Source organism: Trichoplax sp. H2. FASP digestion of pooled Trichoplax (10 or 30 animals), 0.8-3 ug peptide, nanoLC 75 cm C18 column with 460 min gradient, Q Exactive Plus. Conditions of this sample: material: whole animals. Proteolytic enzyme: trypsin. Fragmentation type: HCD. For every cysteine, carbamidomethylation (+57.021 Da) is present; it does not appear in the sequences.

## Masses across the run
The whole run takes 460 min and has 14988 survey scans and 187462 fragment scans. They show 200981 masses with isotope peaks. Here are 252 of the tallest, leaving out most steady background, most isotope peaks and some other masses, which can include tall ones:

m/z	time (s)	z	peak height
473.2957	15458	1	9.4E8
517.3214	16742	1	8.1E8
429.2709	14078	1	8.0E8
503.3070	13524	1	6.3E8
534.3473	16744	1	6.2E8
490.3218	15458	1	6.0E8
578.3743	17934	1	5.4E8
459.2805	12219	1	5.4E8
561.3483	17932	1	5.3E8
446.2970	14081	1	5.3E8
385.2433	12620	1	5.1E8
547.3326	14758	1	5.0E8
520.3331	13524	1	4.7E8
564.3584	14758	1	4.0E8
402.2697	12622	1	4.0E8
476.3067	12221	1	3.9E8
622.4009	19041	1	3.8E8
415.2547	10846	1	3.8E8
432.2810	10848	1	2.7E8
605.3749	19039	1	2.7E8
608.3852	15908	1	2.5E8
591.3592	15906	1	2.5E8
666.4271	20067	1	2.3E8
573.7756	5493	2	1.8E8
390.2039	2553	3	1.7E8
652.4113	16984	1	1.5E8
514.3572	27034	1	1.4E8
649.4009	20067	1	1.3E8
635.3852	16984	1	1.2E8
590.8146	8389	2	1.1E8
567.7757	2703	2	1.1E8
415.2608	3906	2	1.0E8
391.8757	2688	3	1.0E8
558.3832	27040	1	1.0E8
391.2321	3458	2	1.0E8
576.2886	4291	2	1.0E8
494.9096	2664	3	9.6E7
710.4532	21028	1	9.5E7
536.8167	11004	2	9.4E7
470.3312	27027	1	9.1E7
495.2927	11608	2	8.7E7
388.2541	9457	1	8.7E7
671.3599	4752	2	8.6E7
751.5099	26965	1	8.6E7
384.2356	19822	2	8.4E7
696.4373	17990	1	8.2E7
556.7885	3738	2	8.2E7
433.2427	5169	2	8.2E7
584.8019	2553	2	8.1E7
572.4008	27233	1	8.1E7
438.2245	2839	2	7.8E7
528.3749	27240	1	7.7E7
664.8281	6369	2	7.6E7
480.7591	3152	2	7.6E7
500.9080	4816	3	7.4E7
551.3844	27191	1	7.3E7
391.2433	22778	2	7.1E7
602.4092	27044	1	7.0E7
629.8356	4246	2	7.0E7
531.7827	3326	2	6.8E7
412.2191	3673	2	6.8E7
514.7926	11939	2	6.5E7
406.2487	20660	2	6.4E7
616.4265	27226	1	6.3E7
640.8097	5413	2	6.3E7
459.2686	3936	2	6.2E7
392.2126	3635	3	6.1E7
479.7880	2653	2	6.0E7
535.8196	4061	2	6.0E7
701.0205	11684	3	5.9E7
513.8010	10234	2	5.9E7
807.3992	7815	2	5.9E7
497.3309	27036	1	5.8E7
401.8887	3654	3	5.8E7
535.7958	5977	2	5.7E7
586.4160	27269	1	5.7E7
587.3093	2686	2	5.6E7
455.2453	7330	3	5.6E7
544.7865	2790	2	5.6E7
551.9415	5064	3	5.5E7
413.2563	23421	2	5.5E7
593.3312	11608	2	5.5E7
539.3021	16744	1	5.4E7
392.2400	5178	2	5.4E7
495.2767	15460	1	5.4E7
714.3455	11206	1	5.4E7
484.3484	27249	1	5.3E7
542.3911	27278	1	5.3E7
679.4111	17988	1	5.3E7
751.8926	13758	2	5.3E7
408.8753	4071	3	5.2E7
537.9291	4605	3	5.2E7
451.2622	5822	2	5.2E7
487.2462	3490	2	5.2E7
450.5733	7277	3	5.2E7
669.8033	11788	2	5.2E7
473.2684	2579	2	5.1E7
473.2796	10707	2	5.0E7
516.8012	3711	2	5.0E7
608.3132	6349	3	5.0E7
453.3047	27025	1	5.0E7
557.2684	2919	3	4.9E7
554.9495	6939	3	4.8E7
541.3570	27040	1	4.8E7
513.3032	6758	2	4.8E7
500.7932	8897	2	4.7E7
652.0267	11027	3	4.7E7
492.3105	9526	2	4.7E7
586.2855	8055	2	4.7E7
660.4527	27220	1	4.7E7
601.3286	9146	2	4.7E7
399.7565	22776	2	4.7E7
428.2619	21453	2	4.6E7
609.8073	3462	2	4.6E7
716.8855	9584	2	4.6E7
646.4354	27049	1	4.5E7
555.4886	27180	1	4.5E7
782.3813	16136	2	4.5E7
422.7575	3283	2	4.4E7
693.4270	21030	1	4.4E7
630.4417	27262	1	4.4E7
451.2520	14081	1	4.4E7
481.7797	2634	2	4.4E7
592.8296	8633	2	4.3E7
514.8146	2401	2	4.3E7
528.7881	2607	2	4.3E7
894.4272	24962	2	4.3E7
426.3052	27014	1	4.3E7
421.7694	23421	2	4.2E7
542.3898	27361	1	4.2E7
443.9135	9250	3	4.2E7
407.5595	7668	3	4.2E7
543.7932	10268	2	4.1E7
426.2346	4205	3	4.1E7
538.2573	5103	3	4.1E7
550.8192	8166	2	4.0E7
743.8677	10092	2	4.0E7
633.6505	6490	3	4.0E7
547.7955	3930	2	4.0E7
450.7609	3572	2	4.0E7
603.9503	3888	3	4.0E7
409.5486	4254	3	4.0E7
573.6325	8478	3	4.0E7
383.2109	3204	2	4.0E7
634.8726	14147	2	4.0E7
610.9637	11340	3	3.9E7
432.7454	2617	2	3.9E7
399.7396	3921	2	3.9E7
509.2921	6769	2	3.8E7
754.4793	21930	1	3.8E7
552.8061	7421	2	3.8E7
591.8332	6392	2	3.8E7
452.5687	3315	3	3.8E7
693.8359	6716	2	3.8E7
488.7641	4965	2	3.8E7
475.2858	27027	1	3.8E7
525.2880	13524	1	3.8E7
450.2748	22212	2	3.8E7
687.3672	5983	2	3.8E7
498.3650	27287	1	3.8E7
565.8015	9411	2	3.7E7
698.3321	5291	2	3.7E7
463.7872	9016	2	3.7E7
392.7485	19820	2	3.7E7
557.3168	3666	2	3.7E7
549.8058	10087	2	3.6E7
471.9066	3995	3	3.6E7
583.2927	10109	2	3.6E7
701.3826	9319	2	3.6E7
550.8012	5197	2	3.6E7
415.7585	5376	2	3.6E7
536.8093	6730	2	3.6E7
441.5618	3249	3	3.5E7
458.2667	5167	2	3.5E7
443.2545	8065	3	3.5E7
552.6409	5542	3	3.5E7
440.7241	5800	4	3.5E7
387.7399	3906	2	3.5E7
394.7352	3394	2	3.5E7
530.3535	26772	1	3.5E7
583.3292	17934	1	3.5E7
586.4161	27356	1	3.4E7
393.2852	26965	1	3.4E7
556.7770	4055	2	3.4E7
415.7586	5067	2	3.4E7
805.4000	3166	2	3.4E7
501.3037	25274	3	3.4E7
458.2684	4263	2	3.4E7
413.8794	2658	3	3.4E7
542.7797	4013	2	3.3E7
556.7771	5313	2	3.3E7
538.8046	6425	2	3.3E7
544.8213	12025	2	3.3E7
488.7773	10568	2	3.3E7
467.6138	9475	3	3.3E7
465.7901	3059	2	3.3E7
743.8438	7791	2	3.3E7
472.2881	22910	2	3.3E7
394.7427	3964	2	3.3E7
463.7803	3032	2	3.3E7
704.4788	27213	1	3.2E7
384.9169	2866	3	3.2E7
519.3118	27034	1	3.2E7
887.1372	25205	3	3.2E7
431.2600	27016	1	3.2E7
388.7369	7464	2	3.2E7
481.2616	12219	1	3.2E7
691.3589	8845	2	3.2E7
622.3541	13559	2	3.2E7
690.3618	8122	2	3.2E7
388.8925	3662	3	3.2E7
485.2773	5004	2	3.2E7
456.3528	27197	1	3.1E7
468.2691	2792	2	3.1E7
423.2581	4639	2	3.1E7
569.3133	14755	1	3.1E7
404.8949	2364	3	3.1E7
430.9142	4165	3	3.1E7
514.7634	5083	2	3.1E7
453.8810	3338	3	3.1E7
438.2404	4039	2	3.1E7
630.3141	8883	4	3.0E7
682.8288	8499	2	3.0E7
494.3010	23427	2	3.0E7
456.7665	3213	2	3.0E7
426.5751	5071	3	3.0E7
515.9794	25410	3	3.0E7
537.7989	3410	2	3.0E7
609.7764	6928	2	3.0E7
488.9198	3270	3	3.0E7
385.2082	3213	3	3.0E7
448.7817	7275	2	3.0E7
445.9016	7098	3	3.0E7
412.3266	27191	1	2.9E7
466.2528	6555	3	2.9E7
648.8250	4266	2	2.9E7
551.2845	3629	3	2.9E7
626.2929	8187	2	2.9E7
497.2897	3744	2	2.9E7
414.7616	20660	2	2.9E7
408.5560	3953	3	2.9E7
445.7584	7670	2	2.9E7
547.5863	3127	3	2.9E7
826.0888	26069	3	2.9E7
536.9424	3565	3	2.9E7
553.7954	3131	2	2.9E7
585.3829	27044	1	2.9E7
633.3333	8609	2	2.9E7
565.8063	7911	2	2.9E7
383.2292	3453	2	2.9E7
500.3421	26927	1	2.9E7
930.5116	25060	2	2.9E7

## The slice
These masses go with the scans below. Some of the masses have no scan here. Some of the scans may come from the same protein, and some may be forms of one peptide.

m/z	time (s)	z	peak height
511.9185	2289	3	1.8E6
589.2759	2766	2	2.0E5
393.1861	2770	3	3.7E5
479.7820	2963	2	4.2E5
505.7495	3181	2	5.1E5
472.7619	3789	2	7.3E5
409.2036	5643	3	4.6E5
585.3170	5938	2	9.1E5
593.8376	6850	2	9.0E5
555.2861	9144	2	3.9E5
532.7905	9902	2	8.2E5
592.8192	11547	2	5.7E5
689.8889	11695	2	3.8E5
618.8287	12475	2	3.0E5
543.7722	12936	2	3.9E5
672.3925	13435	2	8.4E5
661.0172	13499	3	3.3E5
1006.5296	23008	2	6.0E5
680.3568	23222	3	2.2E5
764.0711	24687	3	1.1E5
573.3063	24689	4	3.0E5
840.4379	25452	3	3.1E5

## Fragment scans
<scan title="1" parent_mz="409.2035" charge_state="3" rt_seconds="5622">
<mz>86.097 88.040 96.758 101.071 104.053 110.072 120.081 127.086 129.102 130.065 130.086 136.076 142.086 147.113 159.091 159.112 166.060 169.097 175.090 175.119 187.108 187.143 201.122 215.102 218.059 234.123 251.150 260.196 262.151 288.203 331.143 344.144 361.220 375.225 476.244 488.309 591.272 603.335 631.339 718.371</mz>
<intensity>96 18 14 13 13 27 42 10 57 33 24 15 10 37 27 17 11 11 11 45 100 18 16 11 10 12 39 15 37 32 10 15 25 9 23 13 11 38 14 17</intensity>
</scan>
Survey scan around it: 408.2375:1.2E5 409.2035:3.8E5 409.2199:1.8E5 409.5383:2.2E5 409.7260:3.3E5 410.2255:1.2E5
What each peak is:
| m/z | ion |
|---|---|
| 86.097 | immonium L/I |
| 175.119 | y1 |
| 251.150 | b2 |
| 262.151 | y2 |
| 159.091 | immonium W |
| 110.072 | immonium H |
| 361.220 | y3 |
| 476.244 | y4 |
| 88.040 | immonium D |
| 591.272 | y5 |
Candidates, best first:
1. LHPTWDDVSR (prob. 98%)
Protein: Thioredoxin domain-containing protein (TRIADDRAFT_63562, B3RIS1, Trichoplax adhaerens)

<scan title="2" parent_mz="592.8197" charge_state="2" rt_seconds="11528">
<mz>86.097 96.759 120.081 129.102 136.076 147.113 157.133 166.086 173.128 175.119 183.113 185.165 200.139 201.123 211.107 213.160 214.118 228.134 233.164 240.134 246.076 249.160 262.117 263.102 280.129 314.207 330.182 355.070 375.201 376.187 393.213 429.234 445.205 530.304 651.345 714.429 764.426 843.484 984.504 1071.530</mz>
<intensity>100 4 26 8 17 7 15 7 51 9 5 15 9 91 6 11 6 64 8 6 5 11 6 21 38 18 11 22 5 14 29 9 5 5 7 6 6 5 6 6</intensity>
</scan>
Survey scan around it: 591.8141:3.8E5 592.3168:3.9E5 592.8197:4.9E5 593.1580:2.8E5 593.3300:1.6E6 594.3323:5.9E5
What each peak is:
| m/z | ion |
|---|---|
| 86.097 | immonium L/I |
| 201.123 | b2 |
| 173.128 | a2 |
| 136.076 | immonium Y |
| 175.119 | y1 |
| 651.345 | y5 |
| 984.504 | y8 |
| 764.426 | y6 |
| 240.134 | b3-H2O |
| 1071.530 | y9 |
| 183.113 | b2-H2O |
Candidates, best first:
1. ISGYLLEYAR (prob. 99%)
Protein: 26S proteasome non-ATPase regulatory subunit 8 (TRIADDRAFT_38408, B3SAL4, Trichoplax adhaerens)

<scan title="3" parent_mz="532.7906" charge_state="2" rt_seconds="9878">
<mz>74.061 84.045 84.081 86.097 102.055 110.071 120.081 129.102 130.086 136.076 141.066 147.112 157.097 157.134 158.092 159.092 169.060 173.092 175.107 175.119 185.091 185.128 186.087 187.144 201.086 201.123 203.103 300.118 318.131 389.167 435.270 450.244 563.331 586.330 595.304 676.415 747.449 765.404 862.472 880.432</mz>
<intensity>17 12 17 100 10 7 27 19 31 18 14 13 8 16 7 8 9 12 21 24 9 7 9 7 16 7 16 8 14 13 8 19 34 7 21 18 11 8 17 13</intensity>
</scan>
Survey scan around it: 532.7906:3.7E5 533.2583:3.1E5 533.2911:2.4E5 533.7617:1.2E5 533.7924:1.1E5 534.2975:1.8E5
What each peak is:
| m/z | ion |
|---|---|
| 86.097 | immonium L/I |
| 563.331 | y5 |
| 120.081 | immonium F |
| 175.119 | y1 |
| 175.107 | a2 |
| 450.244 | y4 |
| 676.415 | y6 |
| 74.061 | a1 |
| 862.472 | y8 |
| 203.103 | b2 |
| 157.134 | int(AI-CO) |
| 318.131 | b3 |
| 389.167 | b4 |
| 747.449 | y7 |
| 185.091 | b2-H2O |
| 300.118 | b3-H2O |
| 185.128 | int(AI) |
| 158.092 | y1-NH3 |
Candidates, best first:
1. TTDAIIGFAR (prob. 99%)
Protein: Thioredoxin domain-containing protein (TRIADDRAFT_63562, B3RIS1, Trichoplax adhaerens)

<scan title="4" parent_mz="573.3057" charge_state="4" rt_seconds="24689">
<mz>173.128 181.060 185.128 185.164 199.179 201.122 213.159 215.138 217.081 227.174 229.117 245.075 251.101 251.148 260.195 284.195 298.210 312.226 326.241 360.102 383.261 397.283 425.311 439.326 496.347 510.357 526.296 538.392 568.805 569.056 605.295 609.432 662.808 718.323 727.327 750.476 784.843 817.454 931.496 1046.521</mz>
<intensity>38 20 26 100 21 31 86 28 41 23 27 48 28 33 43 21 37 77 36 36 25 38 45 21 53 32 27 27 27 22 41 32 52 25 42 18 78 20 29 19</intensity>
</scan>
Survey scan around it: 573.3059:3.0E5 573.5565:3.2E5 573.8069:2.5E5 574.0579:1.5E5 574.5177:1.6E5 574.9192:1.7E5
What each peak is:
| m/z | ion |
|---|---|
| 185.164 | a2 |
| 213.159 | b2 |
| 784.843 | y12^2 |
| 312.226 | b3 |
| 662.808 | y10^2 |
| 245.075 | int(DE) |
| 425.311 | b4 |
| 260.195 | y2 |
| 727.327 | y11^2 |
| 605.295 | y9^2 |
| 217.081 | int(DE-CO) |
| 298.210 | int(LLA) |
| 360.102 | int(DED) |
| 326.241 | int(VLL) |
| 251.148 | int(HL) |
| 609.432 | b6 |
| 201.122 | int(ID-CO) |
| 931.496 | y7 |
| 568.805 | precursor-H2O^4 |
| 229.117 | int(ID) |
| 526.296 | y4 |
| 538.392 | b5 |
| 185.128 | int(LA) |
| 718.323 | y11-H2O^2 |
| 227.174 | int(LL) |
| 569.056 | precursor-H2O^4 13C |
| 199.179 | int(LL-CO) |
| 817.454 | y6 |
| 1046.521 | y8 |
Candidates, best first:
1. LVVLLAIDEDYDNYKEHLK (prob. 99%)
Protein: Thioredoxin domain-containing protein (TRIADDRAFT_63562, B3RIS1, Trichoplax adhaerens)

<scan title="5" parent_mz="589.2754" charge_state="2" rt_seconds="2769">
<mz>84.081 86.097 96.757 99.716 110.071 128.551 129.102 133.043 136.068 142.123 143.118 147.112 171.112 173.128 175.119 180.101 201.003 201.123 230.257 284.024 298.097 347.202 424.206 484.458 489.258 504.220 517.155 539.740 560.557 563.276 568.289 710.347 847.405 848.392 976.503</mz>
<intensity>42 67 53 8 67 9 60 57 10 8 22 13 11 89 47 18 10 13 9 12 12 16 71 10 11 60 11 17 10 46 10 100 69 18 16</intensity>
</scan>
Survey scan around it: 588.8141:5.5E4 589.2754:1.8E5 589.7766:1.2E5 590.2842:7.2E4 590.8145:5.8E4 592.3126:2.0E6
What each peak is:
| m/z | ion |
|---|---|
| 710.347 | y6 |
| 424.206 | y7^2 |
| 847.405 | y7 |
| 110.071 | immonium H |
| 504.220 | y8^2 |
| 133.043 | immonium C(cam) |
| 175.119 | y1 |
| 563.276 | y5 |
| 143.118 | a2 |
| 539.740 | y9^2 |
| 347.202 | y3 |
| 298.097 | int(CH) |
| 171.112 | b2 |
Candidates, best first:
1. VACHFSEATR (prob. 99%)
Protein: N-terminal kinase-like protein (TRIADDRAFT_1172, B3S6J2, Trichoplax adhaerens)

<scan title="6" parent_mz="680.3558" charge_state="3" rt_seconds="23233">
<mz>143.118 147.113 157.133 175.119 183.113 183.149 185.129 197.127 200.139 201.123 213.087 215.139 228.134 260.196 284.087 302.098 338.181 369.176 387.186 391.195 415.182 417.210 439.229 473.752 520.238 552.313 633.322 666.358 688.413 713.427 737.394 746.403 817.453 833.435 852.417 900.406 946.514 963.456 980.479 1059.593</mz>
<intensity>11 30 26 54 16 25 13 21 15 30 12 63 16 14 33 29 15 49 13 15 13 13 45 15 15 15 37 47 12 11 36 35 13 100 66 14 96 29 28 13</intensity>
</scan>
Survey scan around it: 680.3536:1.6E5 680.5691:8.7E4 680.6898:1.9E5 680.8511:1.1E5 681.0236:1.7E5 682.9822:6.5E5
What each peak is:
| m/z | ion |
|---|---|
| 852.417 | y7 |
| 215.139 | int(IT) |
| 175.119 | y1 |
| 666.358 | y5 |
| 439.229 | y3 |
| 737.394 | y6 |
| 963.456 | y8-NH3 |
| 980.479 | y8 |
| 183.149 | a2 |
| 197.127 | int(IT-H2O) |
| 228.134 | int(NI) |
| 338.181 | y2 |
| 552.313 | y4 |
| 200.139 | int(NI-CO) |
| 473.752 | b8^2 |
| 817.453 | b7 |
| 688.413 | b6 |
Candidates, best first:
1. LPQHVLEELQDANITYR (prob. 99%)
Protein: Transcription elongation factor SPT4 (TRIADDRAFT_28457, B3S4E4, Trichoplax adhaerens)

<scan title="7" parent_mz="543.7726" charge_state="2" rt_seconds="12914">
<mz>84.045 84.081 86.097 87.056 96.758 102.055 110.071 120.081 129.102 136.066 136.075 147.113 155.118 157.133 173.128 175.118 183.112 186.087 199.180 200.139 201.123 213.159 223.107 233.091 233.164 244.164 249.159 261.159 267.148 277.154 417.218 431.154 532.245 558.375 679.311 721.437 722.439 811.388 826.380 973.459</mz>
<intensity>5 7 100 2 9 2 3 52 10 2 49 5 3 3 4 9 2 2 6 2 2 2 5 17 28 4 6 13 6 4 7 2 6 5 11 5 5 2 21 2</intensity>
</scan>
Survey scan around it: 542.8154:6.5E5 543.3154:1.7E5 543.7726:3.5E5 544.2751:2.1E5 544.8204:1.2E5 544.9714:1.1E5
What each peak is:
| m/z | ion |
|---|---|
| 86.097 | immonium L/I |
| 120.081 | immonium F |
| 233.164 | a2 |
| 826.380 | y6 |
| 261.159 | b2 |
| 679.311 | y5 |
| 175.118 | y1 |
| 417.218 | y3 |
| 532.245 | y4 |
| 84.045 | immonium Q-NH3 |
| 87.056 | immonium N |
Candidates, best first:
1. IFFFDNQR (prob. 99%)
Protein: 26S proteasome non-ATPase regulatory subunit 8 (TRIADDRAFT_38408, B3SAL4, Trichoplax adhaerens)

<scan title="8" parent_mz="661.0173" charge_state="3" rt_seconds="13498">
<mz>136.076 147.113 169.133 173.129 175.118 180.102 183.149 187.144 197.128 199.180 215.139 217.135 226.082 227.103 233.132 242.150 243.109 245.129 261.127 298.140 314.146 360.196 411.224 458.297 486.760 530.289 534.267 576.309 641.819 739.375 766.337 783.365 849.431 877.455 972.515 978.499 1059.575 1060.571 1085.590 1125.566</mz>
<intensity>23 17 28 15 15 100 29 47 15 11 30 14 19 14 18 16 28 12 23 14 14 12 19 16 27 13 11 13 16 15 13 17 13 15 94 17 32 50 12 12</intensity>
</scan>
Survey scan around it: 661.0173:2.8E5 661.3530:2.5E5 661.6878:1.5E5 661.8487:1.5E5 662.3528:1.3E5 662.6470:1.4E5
What each peak is:
| m/z | ion |
|---|---|
| 972.515 | y8 |
| 243.109 | b2 |
| 486.760 | y8^2 |
| 136.076 | immonium Y |
| 226.082 | b2-NH3 |
| 411.224 | int(PEAI) |
| 147.113 | y1 |
| 783.365 | b8 |
| 739.375 | int(PIDIHY) |
| 314.146 | b3 |
| 298.140 | int(PEA) |
| 766.337 | b8-NH3 |
| 1085.590 | y9 |
| 534.267 | y4 |
Candidates, best first:
1. NQAATPEAIIPIDIHYSK (prob. 90%)
Protein: CDK5 regulatory subunit-associated protein 3 (TRIADDRAFT_50915, B3S8S3, Trichoplax adhaerens)

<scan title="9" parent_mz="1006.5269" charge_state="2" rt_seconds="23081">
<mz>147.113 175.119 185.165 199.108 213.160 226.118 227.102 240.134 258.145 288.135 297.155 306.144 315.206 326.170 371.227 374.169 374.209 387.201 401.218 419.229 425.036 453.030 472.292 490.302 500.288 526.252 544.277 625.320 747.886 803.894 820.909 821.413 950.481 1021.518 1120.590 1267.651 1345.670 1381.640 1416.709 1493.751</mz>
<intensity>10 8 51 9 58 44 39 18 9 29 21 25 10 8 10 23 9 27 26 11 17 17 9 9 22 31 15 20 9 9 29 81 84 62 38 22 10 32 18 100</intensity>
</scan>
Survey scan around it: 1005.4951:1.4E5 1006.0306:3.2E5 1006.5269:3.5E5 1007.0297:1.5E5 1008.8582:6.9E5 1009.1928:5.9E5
What each peak is: -
Candidates, best first: unknown

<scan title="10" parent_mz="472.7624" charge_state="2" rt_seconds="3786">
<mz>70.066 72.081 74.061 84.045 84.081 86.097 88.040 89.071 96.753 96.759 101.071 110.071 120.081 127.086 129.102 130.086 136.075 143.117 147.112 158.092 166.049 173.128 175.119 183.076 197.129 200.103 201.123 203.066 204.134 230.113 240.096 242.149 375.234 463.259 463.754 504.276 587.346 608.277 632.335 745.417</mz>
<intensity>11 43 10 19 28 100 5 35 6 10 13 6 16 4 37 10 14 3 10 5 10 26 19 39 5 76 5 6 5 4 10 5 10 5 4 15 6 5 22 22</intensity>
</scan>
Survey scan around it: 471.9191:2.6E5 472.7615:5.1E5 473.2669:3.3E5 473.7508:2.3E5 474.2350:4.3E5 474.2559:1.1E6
What each peak is:
| m/z | ion |
|---|---|
| 86.097 | immonium L/I |
| 200.103 | b2 |
| 183.076 | b2-NH3 |
| 173.128 | int(SL-CO) |
| 745.417 | y6 |
| 632.335 | y5 |
| 175.119 | y1 |
| 84.045 | immonium E-H2O |
| 504.276 | y4 |
| 101.071 | immonium Q |
| 375.234 | y3 |
| 242.149 | int(QI) |
| 158.092 | y1-NH3 |
| 201.123 | int(SL) |
| 463.754 | precursor-H2O^2 |
Candidates, best first:
1. AQIQESLR (prob. 99%)
Protein: Large ribosomal subunit protein mL42 (TRIADDRAFT_55397, B3RUS7, Trichoplax adhaerens)

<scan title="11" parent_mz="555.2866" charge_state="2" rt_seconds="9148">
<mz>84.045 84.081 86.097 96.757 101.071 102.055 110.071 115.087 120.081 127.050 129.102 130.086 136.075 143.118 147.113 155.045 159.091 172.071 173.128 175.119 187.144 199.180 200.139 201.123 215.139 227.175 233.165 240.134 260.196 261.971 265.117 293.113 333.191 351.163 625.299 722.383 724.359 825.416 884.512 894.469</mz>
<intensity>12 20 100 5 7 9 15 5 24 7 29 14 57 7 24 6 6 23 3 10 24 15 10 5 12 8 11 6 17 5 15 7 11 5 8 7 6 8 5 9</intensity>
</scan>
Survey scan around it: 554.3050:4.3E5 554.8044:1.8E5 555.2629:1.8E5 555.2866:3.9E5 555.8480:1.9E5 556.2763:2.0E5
What each peak is:
| m/z | ion |
|---|---|
| 86.097 | immonium L/I |
| 136.075 | immonium Y |
| 129.102 | y1-H2O |
| 147.113 | y1 |
| 187.144 | int(IT-CO) |
| 172.071 | b2 |
| 84.081 | immonium K-NH3 |
| 265.117 | int(YE-CO) |
| 130.086 | y1-NH3 |
| 84.045 | immonium E-H2O |
| 215.139 | int(IT) |
| 333.191 | y2 |
| 102.055 | immonium E |
| 825.416 | y6 |
| 625.299 | y4 |
| 293.113 | int(YE) |
| 724.359 | y5 |
| 159.091 | immonium W |
| 155.045 | b2-NH3 |
| 201.123 | int(TV) |
| 173.128 | int(TV-CO) |
Candidates, best first:
1. GNITVYEWK (prob. 99%)
Protein: CDK5 regulatory subunit-associated protein 3 (TRIADDRAFT_50915, B3S8S3, Trichoplax adhaerens)

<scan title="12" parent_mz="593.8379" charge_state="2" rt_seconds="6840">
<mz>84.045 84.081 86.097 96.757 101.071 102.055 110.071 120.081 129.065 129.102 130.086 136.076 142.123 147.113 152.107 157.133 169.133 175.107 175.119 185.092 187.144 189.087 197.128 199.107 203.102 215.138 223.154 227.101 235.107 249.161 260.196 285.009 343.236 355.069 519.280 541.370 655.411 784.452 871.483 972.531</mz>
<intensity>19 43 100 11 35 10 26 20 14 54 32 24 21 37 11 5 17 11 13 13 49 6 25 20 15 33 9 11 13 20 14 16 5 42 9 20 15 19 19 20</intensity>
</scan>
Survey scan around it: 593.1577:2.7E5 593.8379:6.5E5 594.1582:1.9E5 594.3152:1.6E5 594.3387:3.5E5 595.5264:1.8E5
What each peak is:
| m/z | ion |
|---|---|
| 86.097 | immonium L/I |
| 129.102 | y1-H2O |
| 187.144 | a2 |
| 84.081 | immonium K-NH3 |
| 147.113 | y1 |
| 215.138 | b2 |
| 130.086 | y1-NH3 |
| 197.128 | b2-H2O |
| 541.370 | y5 |
| 972.531 | y9 |
| 84.045 | immonium E-H2O |
| 784.452 | y7 |
| 871.483 | y8 |
| 655.411 | y6 |
| 203.102 | int(TT) |
| 260.196 | y2 |
| 185.092 | int(TT-H2O) |
| 175.107 | int(TT-CO) |
| 102.055 | immonium E |
| 189.087 | int(TS) |
Candidates, best first:
1. LTTSENPAILK (prob. 99%)
Protein: Prolyl 4-hydroxylase alpha subunit Fe(2+) 2OG dioxygenase domain-containing protein (TRIADDRAFT_57489, B3RZK5, Trichoplax adhaerens)

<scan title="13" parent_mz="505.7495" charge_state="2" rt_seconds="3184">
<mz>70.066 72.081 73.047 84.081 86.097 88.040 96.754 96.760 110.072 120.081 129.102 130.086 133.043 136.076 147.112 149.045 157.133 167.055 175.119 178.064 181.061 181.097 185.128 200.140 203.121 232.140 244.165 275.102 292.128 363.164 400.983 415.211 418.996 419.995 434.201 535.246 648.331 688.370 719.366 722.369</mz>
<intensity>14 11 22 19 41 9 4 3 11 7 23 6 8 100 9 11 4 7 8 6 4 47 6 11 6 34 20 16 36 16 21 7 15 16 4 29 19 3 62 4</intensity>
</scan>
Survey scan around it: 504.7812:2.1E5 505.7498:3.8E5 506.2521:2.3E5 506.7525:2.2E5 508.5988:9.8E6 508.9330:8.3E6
What each peak is:
| m/z | ion |
|---|---|
| 136.076 | immonium Y |
| 719.366 | y7 |
| 86.097 | immonium L/I |
| 292.128 | b2 |
| 232.140 | y2 |
| 535.246 | y5 |
| 648.331 | y6 |
| 275.102 | b2-NH3 |
| 363.164 | b3 |
| 88.040 | immonium D |
| 175.119 | y1 |
| 415.211 | y8-H2O^2 |
| 185.128 | int(AI) |
| 157.133 | int(AI-CO) |
| 434.201 | y4 |
Candidates, best first:
1. YQAITSDGR (prob. 99%)
Protein: Large ribosomal subunit protein mL42 (TRIADDRAFT_55397, B3RUS7, Trichoplax adhaerens)

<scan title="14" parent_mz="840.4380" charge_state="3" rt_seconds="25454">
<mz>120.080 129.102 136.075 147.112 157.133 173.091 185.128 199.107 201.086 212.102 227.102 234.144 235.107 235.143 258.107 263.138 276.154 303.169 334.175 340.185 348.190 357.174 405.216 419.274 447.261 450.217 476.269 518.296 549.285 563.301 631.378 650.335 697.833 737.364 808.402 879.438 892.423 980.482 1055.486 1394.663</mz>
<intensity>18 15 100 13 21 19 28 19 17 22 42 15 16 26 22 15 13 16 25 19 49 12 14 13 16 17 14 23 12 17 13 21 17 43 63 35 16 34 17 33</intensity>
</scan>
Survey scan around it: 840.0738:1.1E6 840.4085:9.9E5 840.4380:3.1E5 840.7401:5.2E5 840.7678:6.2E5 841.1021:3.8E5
What each peak is:
| m/z | ion |
|---|---|
| 136.075 | immonium Y |
| 1394.663 | y12 |
| 340.185 | int(LPE) |
| 173.091 | a2 |
| 201.086 | b2 |
| 697.833 | y12^2 |
| 450.217 | y4 |
| 1055.486 | y9 |
| 892.423 | y8 |
| 234.144 | y2 |
| 129.102 | y1-H2O |
| 147.112 | y1 |
| 357.174 | int(ELN) |
| 549.285 | y5 |
Candidates, best first:
1. AELNELLQTLPELYDDLVTDSK (prob. 90%)
Protein: CDK5 regulatory subunit-associated protein 3 (TRIADDRAFT_50915, B3S8S3, Trichoplax adhaerens)
Apparently also in the isolation window: LAYVALDFEQEMQTAASSSSLEK, charge 3, m/z 840.07; its peaks: b2 185.128, y2 276.154, b3 348.190, b4 447.261, y4 476.269, b5 518.296, y5 563.301, b6 631.378, y6 650.335, y7 737.364, y8 808.402, y9 879.438, y10 980.482

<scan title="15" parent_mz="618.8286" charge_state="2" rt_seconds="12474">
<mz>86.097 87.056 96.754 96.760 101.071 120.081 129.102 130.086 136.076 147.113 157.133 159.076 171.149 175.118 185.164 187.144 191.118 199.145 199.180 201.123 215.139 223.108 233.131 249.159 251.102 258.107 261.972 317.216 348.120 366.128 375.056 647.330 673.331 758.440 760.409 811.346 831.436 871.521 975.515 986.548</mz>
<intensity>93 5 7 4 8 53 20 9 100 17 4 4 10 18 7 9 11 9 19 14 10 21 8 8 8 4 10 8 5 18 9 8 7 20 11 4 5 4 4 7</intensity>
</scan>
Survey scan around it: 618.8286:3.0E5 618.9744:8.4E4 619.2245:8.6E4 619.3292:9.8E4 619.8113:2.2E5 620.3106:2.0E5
What each peak is:
| m/z | ion |
|---|---|
| 136.076 | immonium Y |
| 86.097 | immonium L/I |
| 223.108 | a2 |
| 129.102 | y1-H2O |
| 758.440 | y7 |
| 366.128 | b3 |
| 147.113 | y1 |
| 130.086 | y1-NH3 |
| 251.102 | b2 |
| 101.071 | immonium Q |
| 317.216 | y3 |
| 986.548 | y9 |
| 348.120 | b3-H2O |
| 258.107 | int(QE) |
| 871.521 | y8 |
Candidates, best first:
1. YSDLAQELGIK (prob. 99%)
Protein: Thioredoxin domain-containing protein (TRIADDRAFT_63562, B3RIS1, Trichoplax adhaerens)

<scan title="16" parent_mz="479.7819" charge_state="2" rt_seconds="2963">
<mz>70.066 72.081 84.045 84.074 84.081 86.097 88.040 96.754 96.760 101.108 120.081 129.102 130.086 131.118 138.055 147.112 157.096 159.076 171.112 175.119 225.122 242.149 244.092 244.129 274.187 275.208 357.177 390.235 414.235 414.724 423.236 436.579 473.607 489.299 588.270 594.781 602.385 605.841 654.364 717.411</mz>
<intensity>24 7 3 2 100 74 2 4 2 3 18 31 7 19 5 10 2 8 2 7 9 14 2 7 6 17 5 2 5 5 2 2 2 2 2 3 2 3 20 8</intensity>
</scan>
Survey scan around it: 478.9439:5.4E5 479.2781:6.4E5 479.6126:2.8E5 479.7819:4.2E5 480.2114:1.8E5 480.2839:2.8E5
What each peak is:
| m/z | ion |
|---|---|
| 84.081 | immonium K-NH3 |
| 86.097 | immonium L/I |
| 129.102 | y1-H2O |
| 275.208 | y2 |
| 242.149 | b2 |
| 147.112 | y1 |
| 225.122 | b2-NH3 |
| 717.411 | y6 |
| 130.086 | y1-NH3 |
| 72.081 | immonium V |
| 357.177 | b3 |
| 414.724 | y7-NH3^2 |
| 414.235 | y7-H2O^2 |
| 101.108 | immonium K |
| 84.045 | immonium Q-NH3 |
| 602.385 | y5 |
| 489.299 | y4 |
| 423.236 | y7^2 |
| 88.040 | immonium D |
| 390.235 | y3 |
Candidates, best first:
1. LQDIVDKK (prob. 99%)
Protein: Prolyl 4-hydroxylase alpha subunit Fe(2+) 2OG dioxygenase domain-containing protein (TRIADDRAFT_57489, B3RZK5, Trichoplax adhaerens)

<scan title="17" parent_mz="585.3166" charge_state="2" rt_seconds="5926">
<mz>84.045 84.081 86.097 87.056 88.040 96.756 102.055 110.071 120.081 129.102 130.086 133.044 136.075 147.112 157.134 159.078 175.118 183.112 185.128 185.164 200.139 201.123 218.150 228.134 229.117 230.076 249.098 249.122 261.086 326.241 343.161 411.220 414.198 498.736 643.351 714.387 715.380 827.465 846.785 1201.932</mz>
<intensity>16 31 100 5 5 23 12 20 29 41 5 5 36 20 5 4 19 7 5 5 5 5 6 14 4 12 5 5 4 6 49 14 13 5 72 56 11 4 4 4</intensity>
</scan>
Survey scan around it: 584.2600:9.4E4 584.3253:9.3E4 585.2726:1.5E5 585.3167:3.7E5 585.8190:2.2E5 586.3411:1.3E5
What each peak is:
| m/z | ion |
|---|---|
| 86.097 | immonium L/I |
| 643.351 | y6 |
| 714.387 | y7 |
| 343.161 | b3 |
| 175.118 | y1 |
| 228.134 | b2 |
| 414.198 | int(NDIA) |
| 230.076 | int(ND) |
| 185.128 | int(IA) |
| 201.123 | int(DI-CO) |
| 200.139 | a2 |
| 87.056 | immonium N |
| 157.134 | int(IA-CO) |
| 88.040 | immonium D |
| 827.465 | y8 |
| 229.117 | int(DI) |
| 159.078 | int(SA) |
Candidates, best first:
1. LNDIAPVSANR (prob. 99%)
Protein: Prolyl 4-hydroxylase alpha subunit Fe(2+) 2OG dioxygenase domain-containing protein (TRIADDRAFT_57489, B3RZK5, Trichoplax adhaerens)

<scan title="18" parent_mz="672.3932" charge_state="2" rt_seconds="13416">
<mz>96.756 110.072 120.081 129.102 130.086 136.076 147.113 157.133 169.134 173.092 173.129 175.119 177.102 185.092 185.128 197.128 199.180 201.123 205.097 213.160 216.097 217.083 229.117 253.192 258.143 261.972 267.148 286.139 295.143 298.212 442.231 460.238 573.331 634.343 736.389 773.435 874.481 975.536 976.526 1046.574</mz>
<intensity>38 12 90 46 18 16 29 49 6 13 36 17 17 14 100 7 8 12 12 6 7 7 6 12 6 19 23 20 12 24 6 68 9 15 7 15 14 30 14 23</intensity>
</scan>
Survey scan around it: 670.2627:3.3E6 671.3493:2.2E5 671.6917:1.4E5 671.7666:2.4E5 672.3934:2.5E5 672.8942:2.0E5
What each peak is:
| m/z | ion |
|---|---|
| 185.128 | b2 |
| 460.238 | y4 |
| 157.133 | a2 |
| 129.102 | y1-H2O |
| 173.129 | int(SL-CO) |
| 975.536 | y9 |
| 147.113 | y1 |
| 298.212 | b3 |
| 1046.574 | y10 |
| 130.086 | y1-NH3 |
| 773.435 | y7 |
| 874.481 | y8 |
| 173.092 | int(AT) |
| 201.123 | int(SL) |
| 573.331 | y5 |
| 217.083 | int(TD) |
| 442.231 | y4-H2O |
Candidates, best first:
1. IALATTSLLPTDK (prob. 99%)
Protein: 26S proteasome non-ATPase regulatory subunit 8 (TRIADDRAFT_38408, B3SAL4, Trichoplax adhaerens)

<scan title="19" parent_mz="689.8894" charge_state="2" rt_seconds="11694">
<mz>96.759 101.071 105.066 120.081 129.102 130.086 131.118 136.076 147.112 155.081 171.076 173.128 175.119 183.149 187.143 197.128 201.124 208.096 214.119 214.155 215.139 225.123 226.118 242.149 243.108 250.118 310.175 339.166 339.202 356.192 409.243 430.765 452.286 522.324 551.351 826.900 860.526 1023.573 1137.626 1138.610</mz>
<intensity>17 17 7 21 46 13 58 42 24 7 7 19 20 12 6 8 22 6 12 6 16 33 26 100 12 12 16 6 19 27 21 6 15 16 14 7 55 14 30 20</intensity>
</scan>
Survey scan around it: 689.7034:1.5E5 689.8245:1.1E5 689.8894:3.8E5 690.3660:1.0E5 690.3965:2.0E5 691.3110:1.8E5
What each peak is:
| m/z | ion |
|---|---|
| 242.149 | b2 |
| 860.526 | y7 |
| 129.102 | y1-H2O |
| 136.076 | immonium Y |
| 225.123 | b2-NH3 |
| 1137.626 | y9 |
| 356.192 | b3 |
| 226.118 | int(PQ) |
| 147.112 | y1 |
| 409.243 | y3 |
| 339.202 | int(PQL) |
| 101.071 | immonium Q |
| 310.175 | y2 |
| 522.324 | y4 |
| 452.286 | int(PQLI) |
| 551.351 | int(PQLIV) |
| 130.086 | y1-NH3 |
| 243.108 | int(QN) |
| 214.155 | a2 |
| 339.166 | b3-NH3 |
| 430.765 | y7^2 |
Candidates, best first:
1. IQNYPQLIVYK (prob. 99%)
Protein: Thioredoxin domain-containing protein (TRIADDRAFT_63562, B3RIS1, Trichoplax adhaerens)

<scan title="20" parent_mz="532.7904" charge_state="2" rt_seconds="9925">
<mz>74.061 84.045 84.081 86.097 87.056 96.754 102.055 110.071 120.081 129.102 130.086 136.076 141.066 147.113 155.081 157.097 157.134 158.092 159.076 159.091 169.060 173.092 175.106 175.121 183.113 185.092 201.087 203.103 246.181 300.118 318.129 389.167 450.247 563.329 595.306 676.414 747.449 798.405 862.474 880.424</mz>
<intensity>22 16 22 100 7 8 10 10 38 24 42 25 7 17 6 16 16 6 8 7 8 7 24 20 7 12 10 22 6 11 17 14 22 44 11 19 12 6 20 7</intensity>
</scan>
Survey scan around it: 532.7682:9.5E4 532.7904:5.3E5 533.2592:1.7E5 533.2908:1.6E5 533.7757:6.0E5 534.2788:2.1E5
Same precursor as scan 3. Shared peaks include that scan's b3, b4, y1, y4, y5, y6, y7 and y8.
What each peak is:
| m/z | ion |
|---|---|
| 86.097 | immonium L/I |
| 563.329 | y5 |
| 120.081 | immonium F |
| 175.106 | a2 |
| 450.247 | y4 |
| 203.103 | b2 |
| 74.061 | a1 |
| 862.474 | y8 |
| 175.121 | y1 |
| 676.414 | y6 |
| 318.129 | b3 |
| 389.167 | b4 |
| 185.092 | b2-H2O |
| 747.449 | y7 |
| 300.118 | b3-H2O |
| 158.092 | y1-NH3 |
Candidates, best first:
1. TTDAIIGFAR (prob. 99%)
Protein: Thioredoxin domain-containing protein (TRIADDRAFT_63562, B3RIS1, Trichoplax adhaerens)

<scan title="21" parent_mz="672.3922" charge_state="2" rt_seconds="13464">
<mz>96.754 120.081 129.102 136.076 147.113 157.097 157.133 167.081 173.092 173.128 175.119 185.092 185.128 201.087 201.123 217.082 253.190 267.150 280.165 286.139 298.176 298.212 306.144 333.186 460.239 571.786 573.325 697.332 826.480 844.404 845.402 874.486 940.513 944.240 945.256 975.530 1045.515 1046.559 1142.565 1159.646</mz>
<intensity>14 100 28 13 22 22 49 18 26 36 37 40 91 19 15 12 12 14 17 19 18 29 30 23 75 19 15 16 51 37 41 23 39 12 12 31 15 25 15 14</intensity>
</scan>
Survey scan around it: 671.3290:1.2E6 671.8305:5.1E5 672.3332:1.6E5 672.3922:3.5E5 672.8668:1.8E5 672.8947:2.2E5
Same precursor as scan 18. Shared peaks include scan 18's b2, b3, y1, y4, y5, y8, y9 and y10.
What each peak is:
| m/z | ion |
|---|---|
| 185.128 | b2 |
| 460.239 | y4 |
| 157.133 | a2 |
| 975.530 | y9 |
| 298.212 | b3 |
| 129.102 | y1-H2O |
| 1046.559 | y10 |
| 874.486 | y8 |
| 147.113 | y1 |
| 573.325 | y5 |
| 1159.646 | y11 |
Candidates, best first:
1. IALATTSLLPTDK (prob. 99%)
Protein: 26S proteasome non-ATPase regulatory subunit 8 (TRIADDRAFT_38408, B3SAL4, Trichoplax adhaerens)

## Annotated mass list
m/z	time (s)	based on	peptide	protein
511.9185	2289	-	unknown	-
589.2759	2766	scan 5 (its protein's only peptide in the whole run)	VACHFSEATR	N-terminal kinase-like protein (B3S6J2) (rests on one peptide)
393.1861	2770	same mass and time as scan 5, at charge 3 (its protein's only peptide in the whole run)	VACHFSEATR	N-terminal kinase-like protein (B3S6J2) (rests on one peptide)
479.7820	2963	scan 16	LQDIVDKK	Prolyl 4-hydroxylase alpha subunit Fe(2+) 2OG dioxygenase domain-containing protein (B3RZK5)
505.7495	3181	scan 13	YQAITSDGR	Large ribosomal subunit protein mL42 (B3RUS7)
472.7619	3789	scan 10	AQIQESLR	Large ribosomal subunit protein mL42 (B3RUS7)
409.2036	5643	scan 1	LHPTWDDVSR	Thioredoxin domain-containing protein (B3RIS1)
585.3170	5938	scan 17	LNDIAPVSANR	Prolyl 4-hydroxylase alpha subunit Fe(2+) 2OG dioxygenase domain-containing protein (B3RZK5)
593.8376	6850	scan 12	LTTSENPAILK	Prolyl 4-hydroxylase alpha subunit Fe(2+) 2OG dioxygenase domain-containing protein (B3RZK5)
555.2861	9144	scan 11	GNITVYEWK	CDK5 regulatory subunit-associated protein 3 (B3S8S3)
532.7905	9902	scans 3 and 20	TTDAIIGFAR	Thioredoxin domain-containing protein (B3RIS1)
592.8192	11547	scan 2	ISGYLLEYAR	26S proteasome non-ATPase regulatory subunit 8 (B3SAL4)
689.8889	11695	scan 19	IQNYPQLIVYK	Thioredoxin domain-containing protein (B3RIS1)
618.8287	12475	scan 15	YSDLAQELGIK	Thioredoxin domain-containing protein (B3RIS1)
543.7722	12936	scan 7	IFFFDNQR	26S proteasome non-ATPase regulatory subunit 8 (B3SAL4)
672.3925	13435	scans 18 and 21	IALATTSLLPTDK	26S proteasome non-ATPase regulatory subunit 8 (B3SAL4)
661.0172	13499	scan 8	NQAATPEAIIPIDIHYSK	CDK5 regulatory subunit-associated protein 3 (B3S8S3)
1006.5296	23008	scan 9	unknown	-
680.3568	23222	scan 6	LPQHVLEELQDANITYR	Transcription elongation factor SPT4 (B3S4E4)
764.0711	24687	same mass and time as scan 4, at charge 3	LVVLLAIDEDYDNYKEHLK	Thioredoxin domain-containing protein (B3RIS1)
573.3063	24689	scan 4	LVVLLAIDEDYDNYKEHLK	Thioredoxin domain-containing protein (B3RIS1)
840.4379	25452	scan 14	AELNELLQTLPELYDDLVTDSK	CDK5 regulatory subunit-associated protein 3 (B3S8S3)

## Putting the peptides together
- Scans 1, 3, 4, 15, 19 and 20: 5 peptides of Thioredoxin domain-containing protein (TRIADDRAFT_63562, B3RIS1, Trichoplax adhaerens). These scans cover residues 51-60, 77-87, 109-118, 195-205 and 248-266 of its 408 residues.
- Scans 2, 7, 18 and 21: 3 peptides of 26S proteasome non-ATPase regulatory subunit 8 (TRIADDRAFT_38408, B3SAL4, Trichoplax adhaerens). These scans cover residues 39-51, 208-215 and 256-265 of its 271 residues.
- Scans 8, 11 and 14: 3 peptides of CDK5 regulatory subunit-associated protein 3 (TRIADDRAFT_50915, B3S8S3, Trichoplax adhaerens). These scans cover residues 10-27, 189-210 and 249-257 of its 516 residues.
- Scans 10 and 13: 2 peptides of Large ribosomal subunit protein mL42 (TRIADDRAFT_55397, B3RUS7, Trichoplax adhaerens). These scans cover residues 12-20 and 56-63 of its 145 residues.
- Scans 12, 16 and 17: 3 peptides of Prolyl 4-hydroxylase alpha subunit Fe(2+) 2OG dioxygenase domain-containing protein (TRIADDRAFT_57489, B3RZK5, Trichoplax adhaerens). These scans cover residues 257-267, 556-566 and 588-595 of its 612 residues.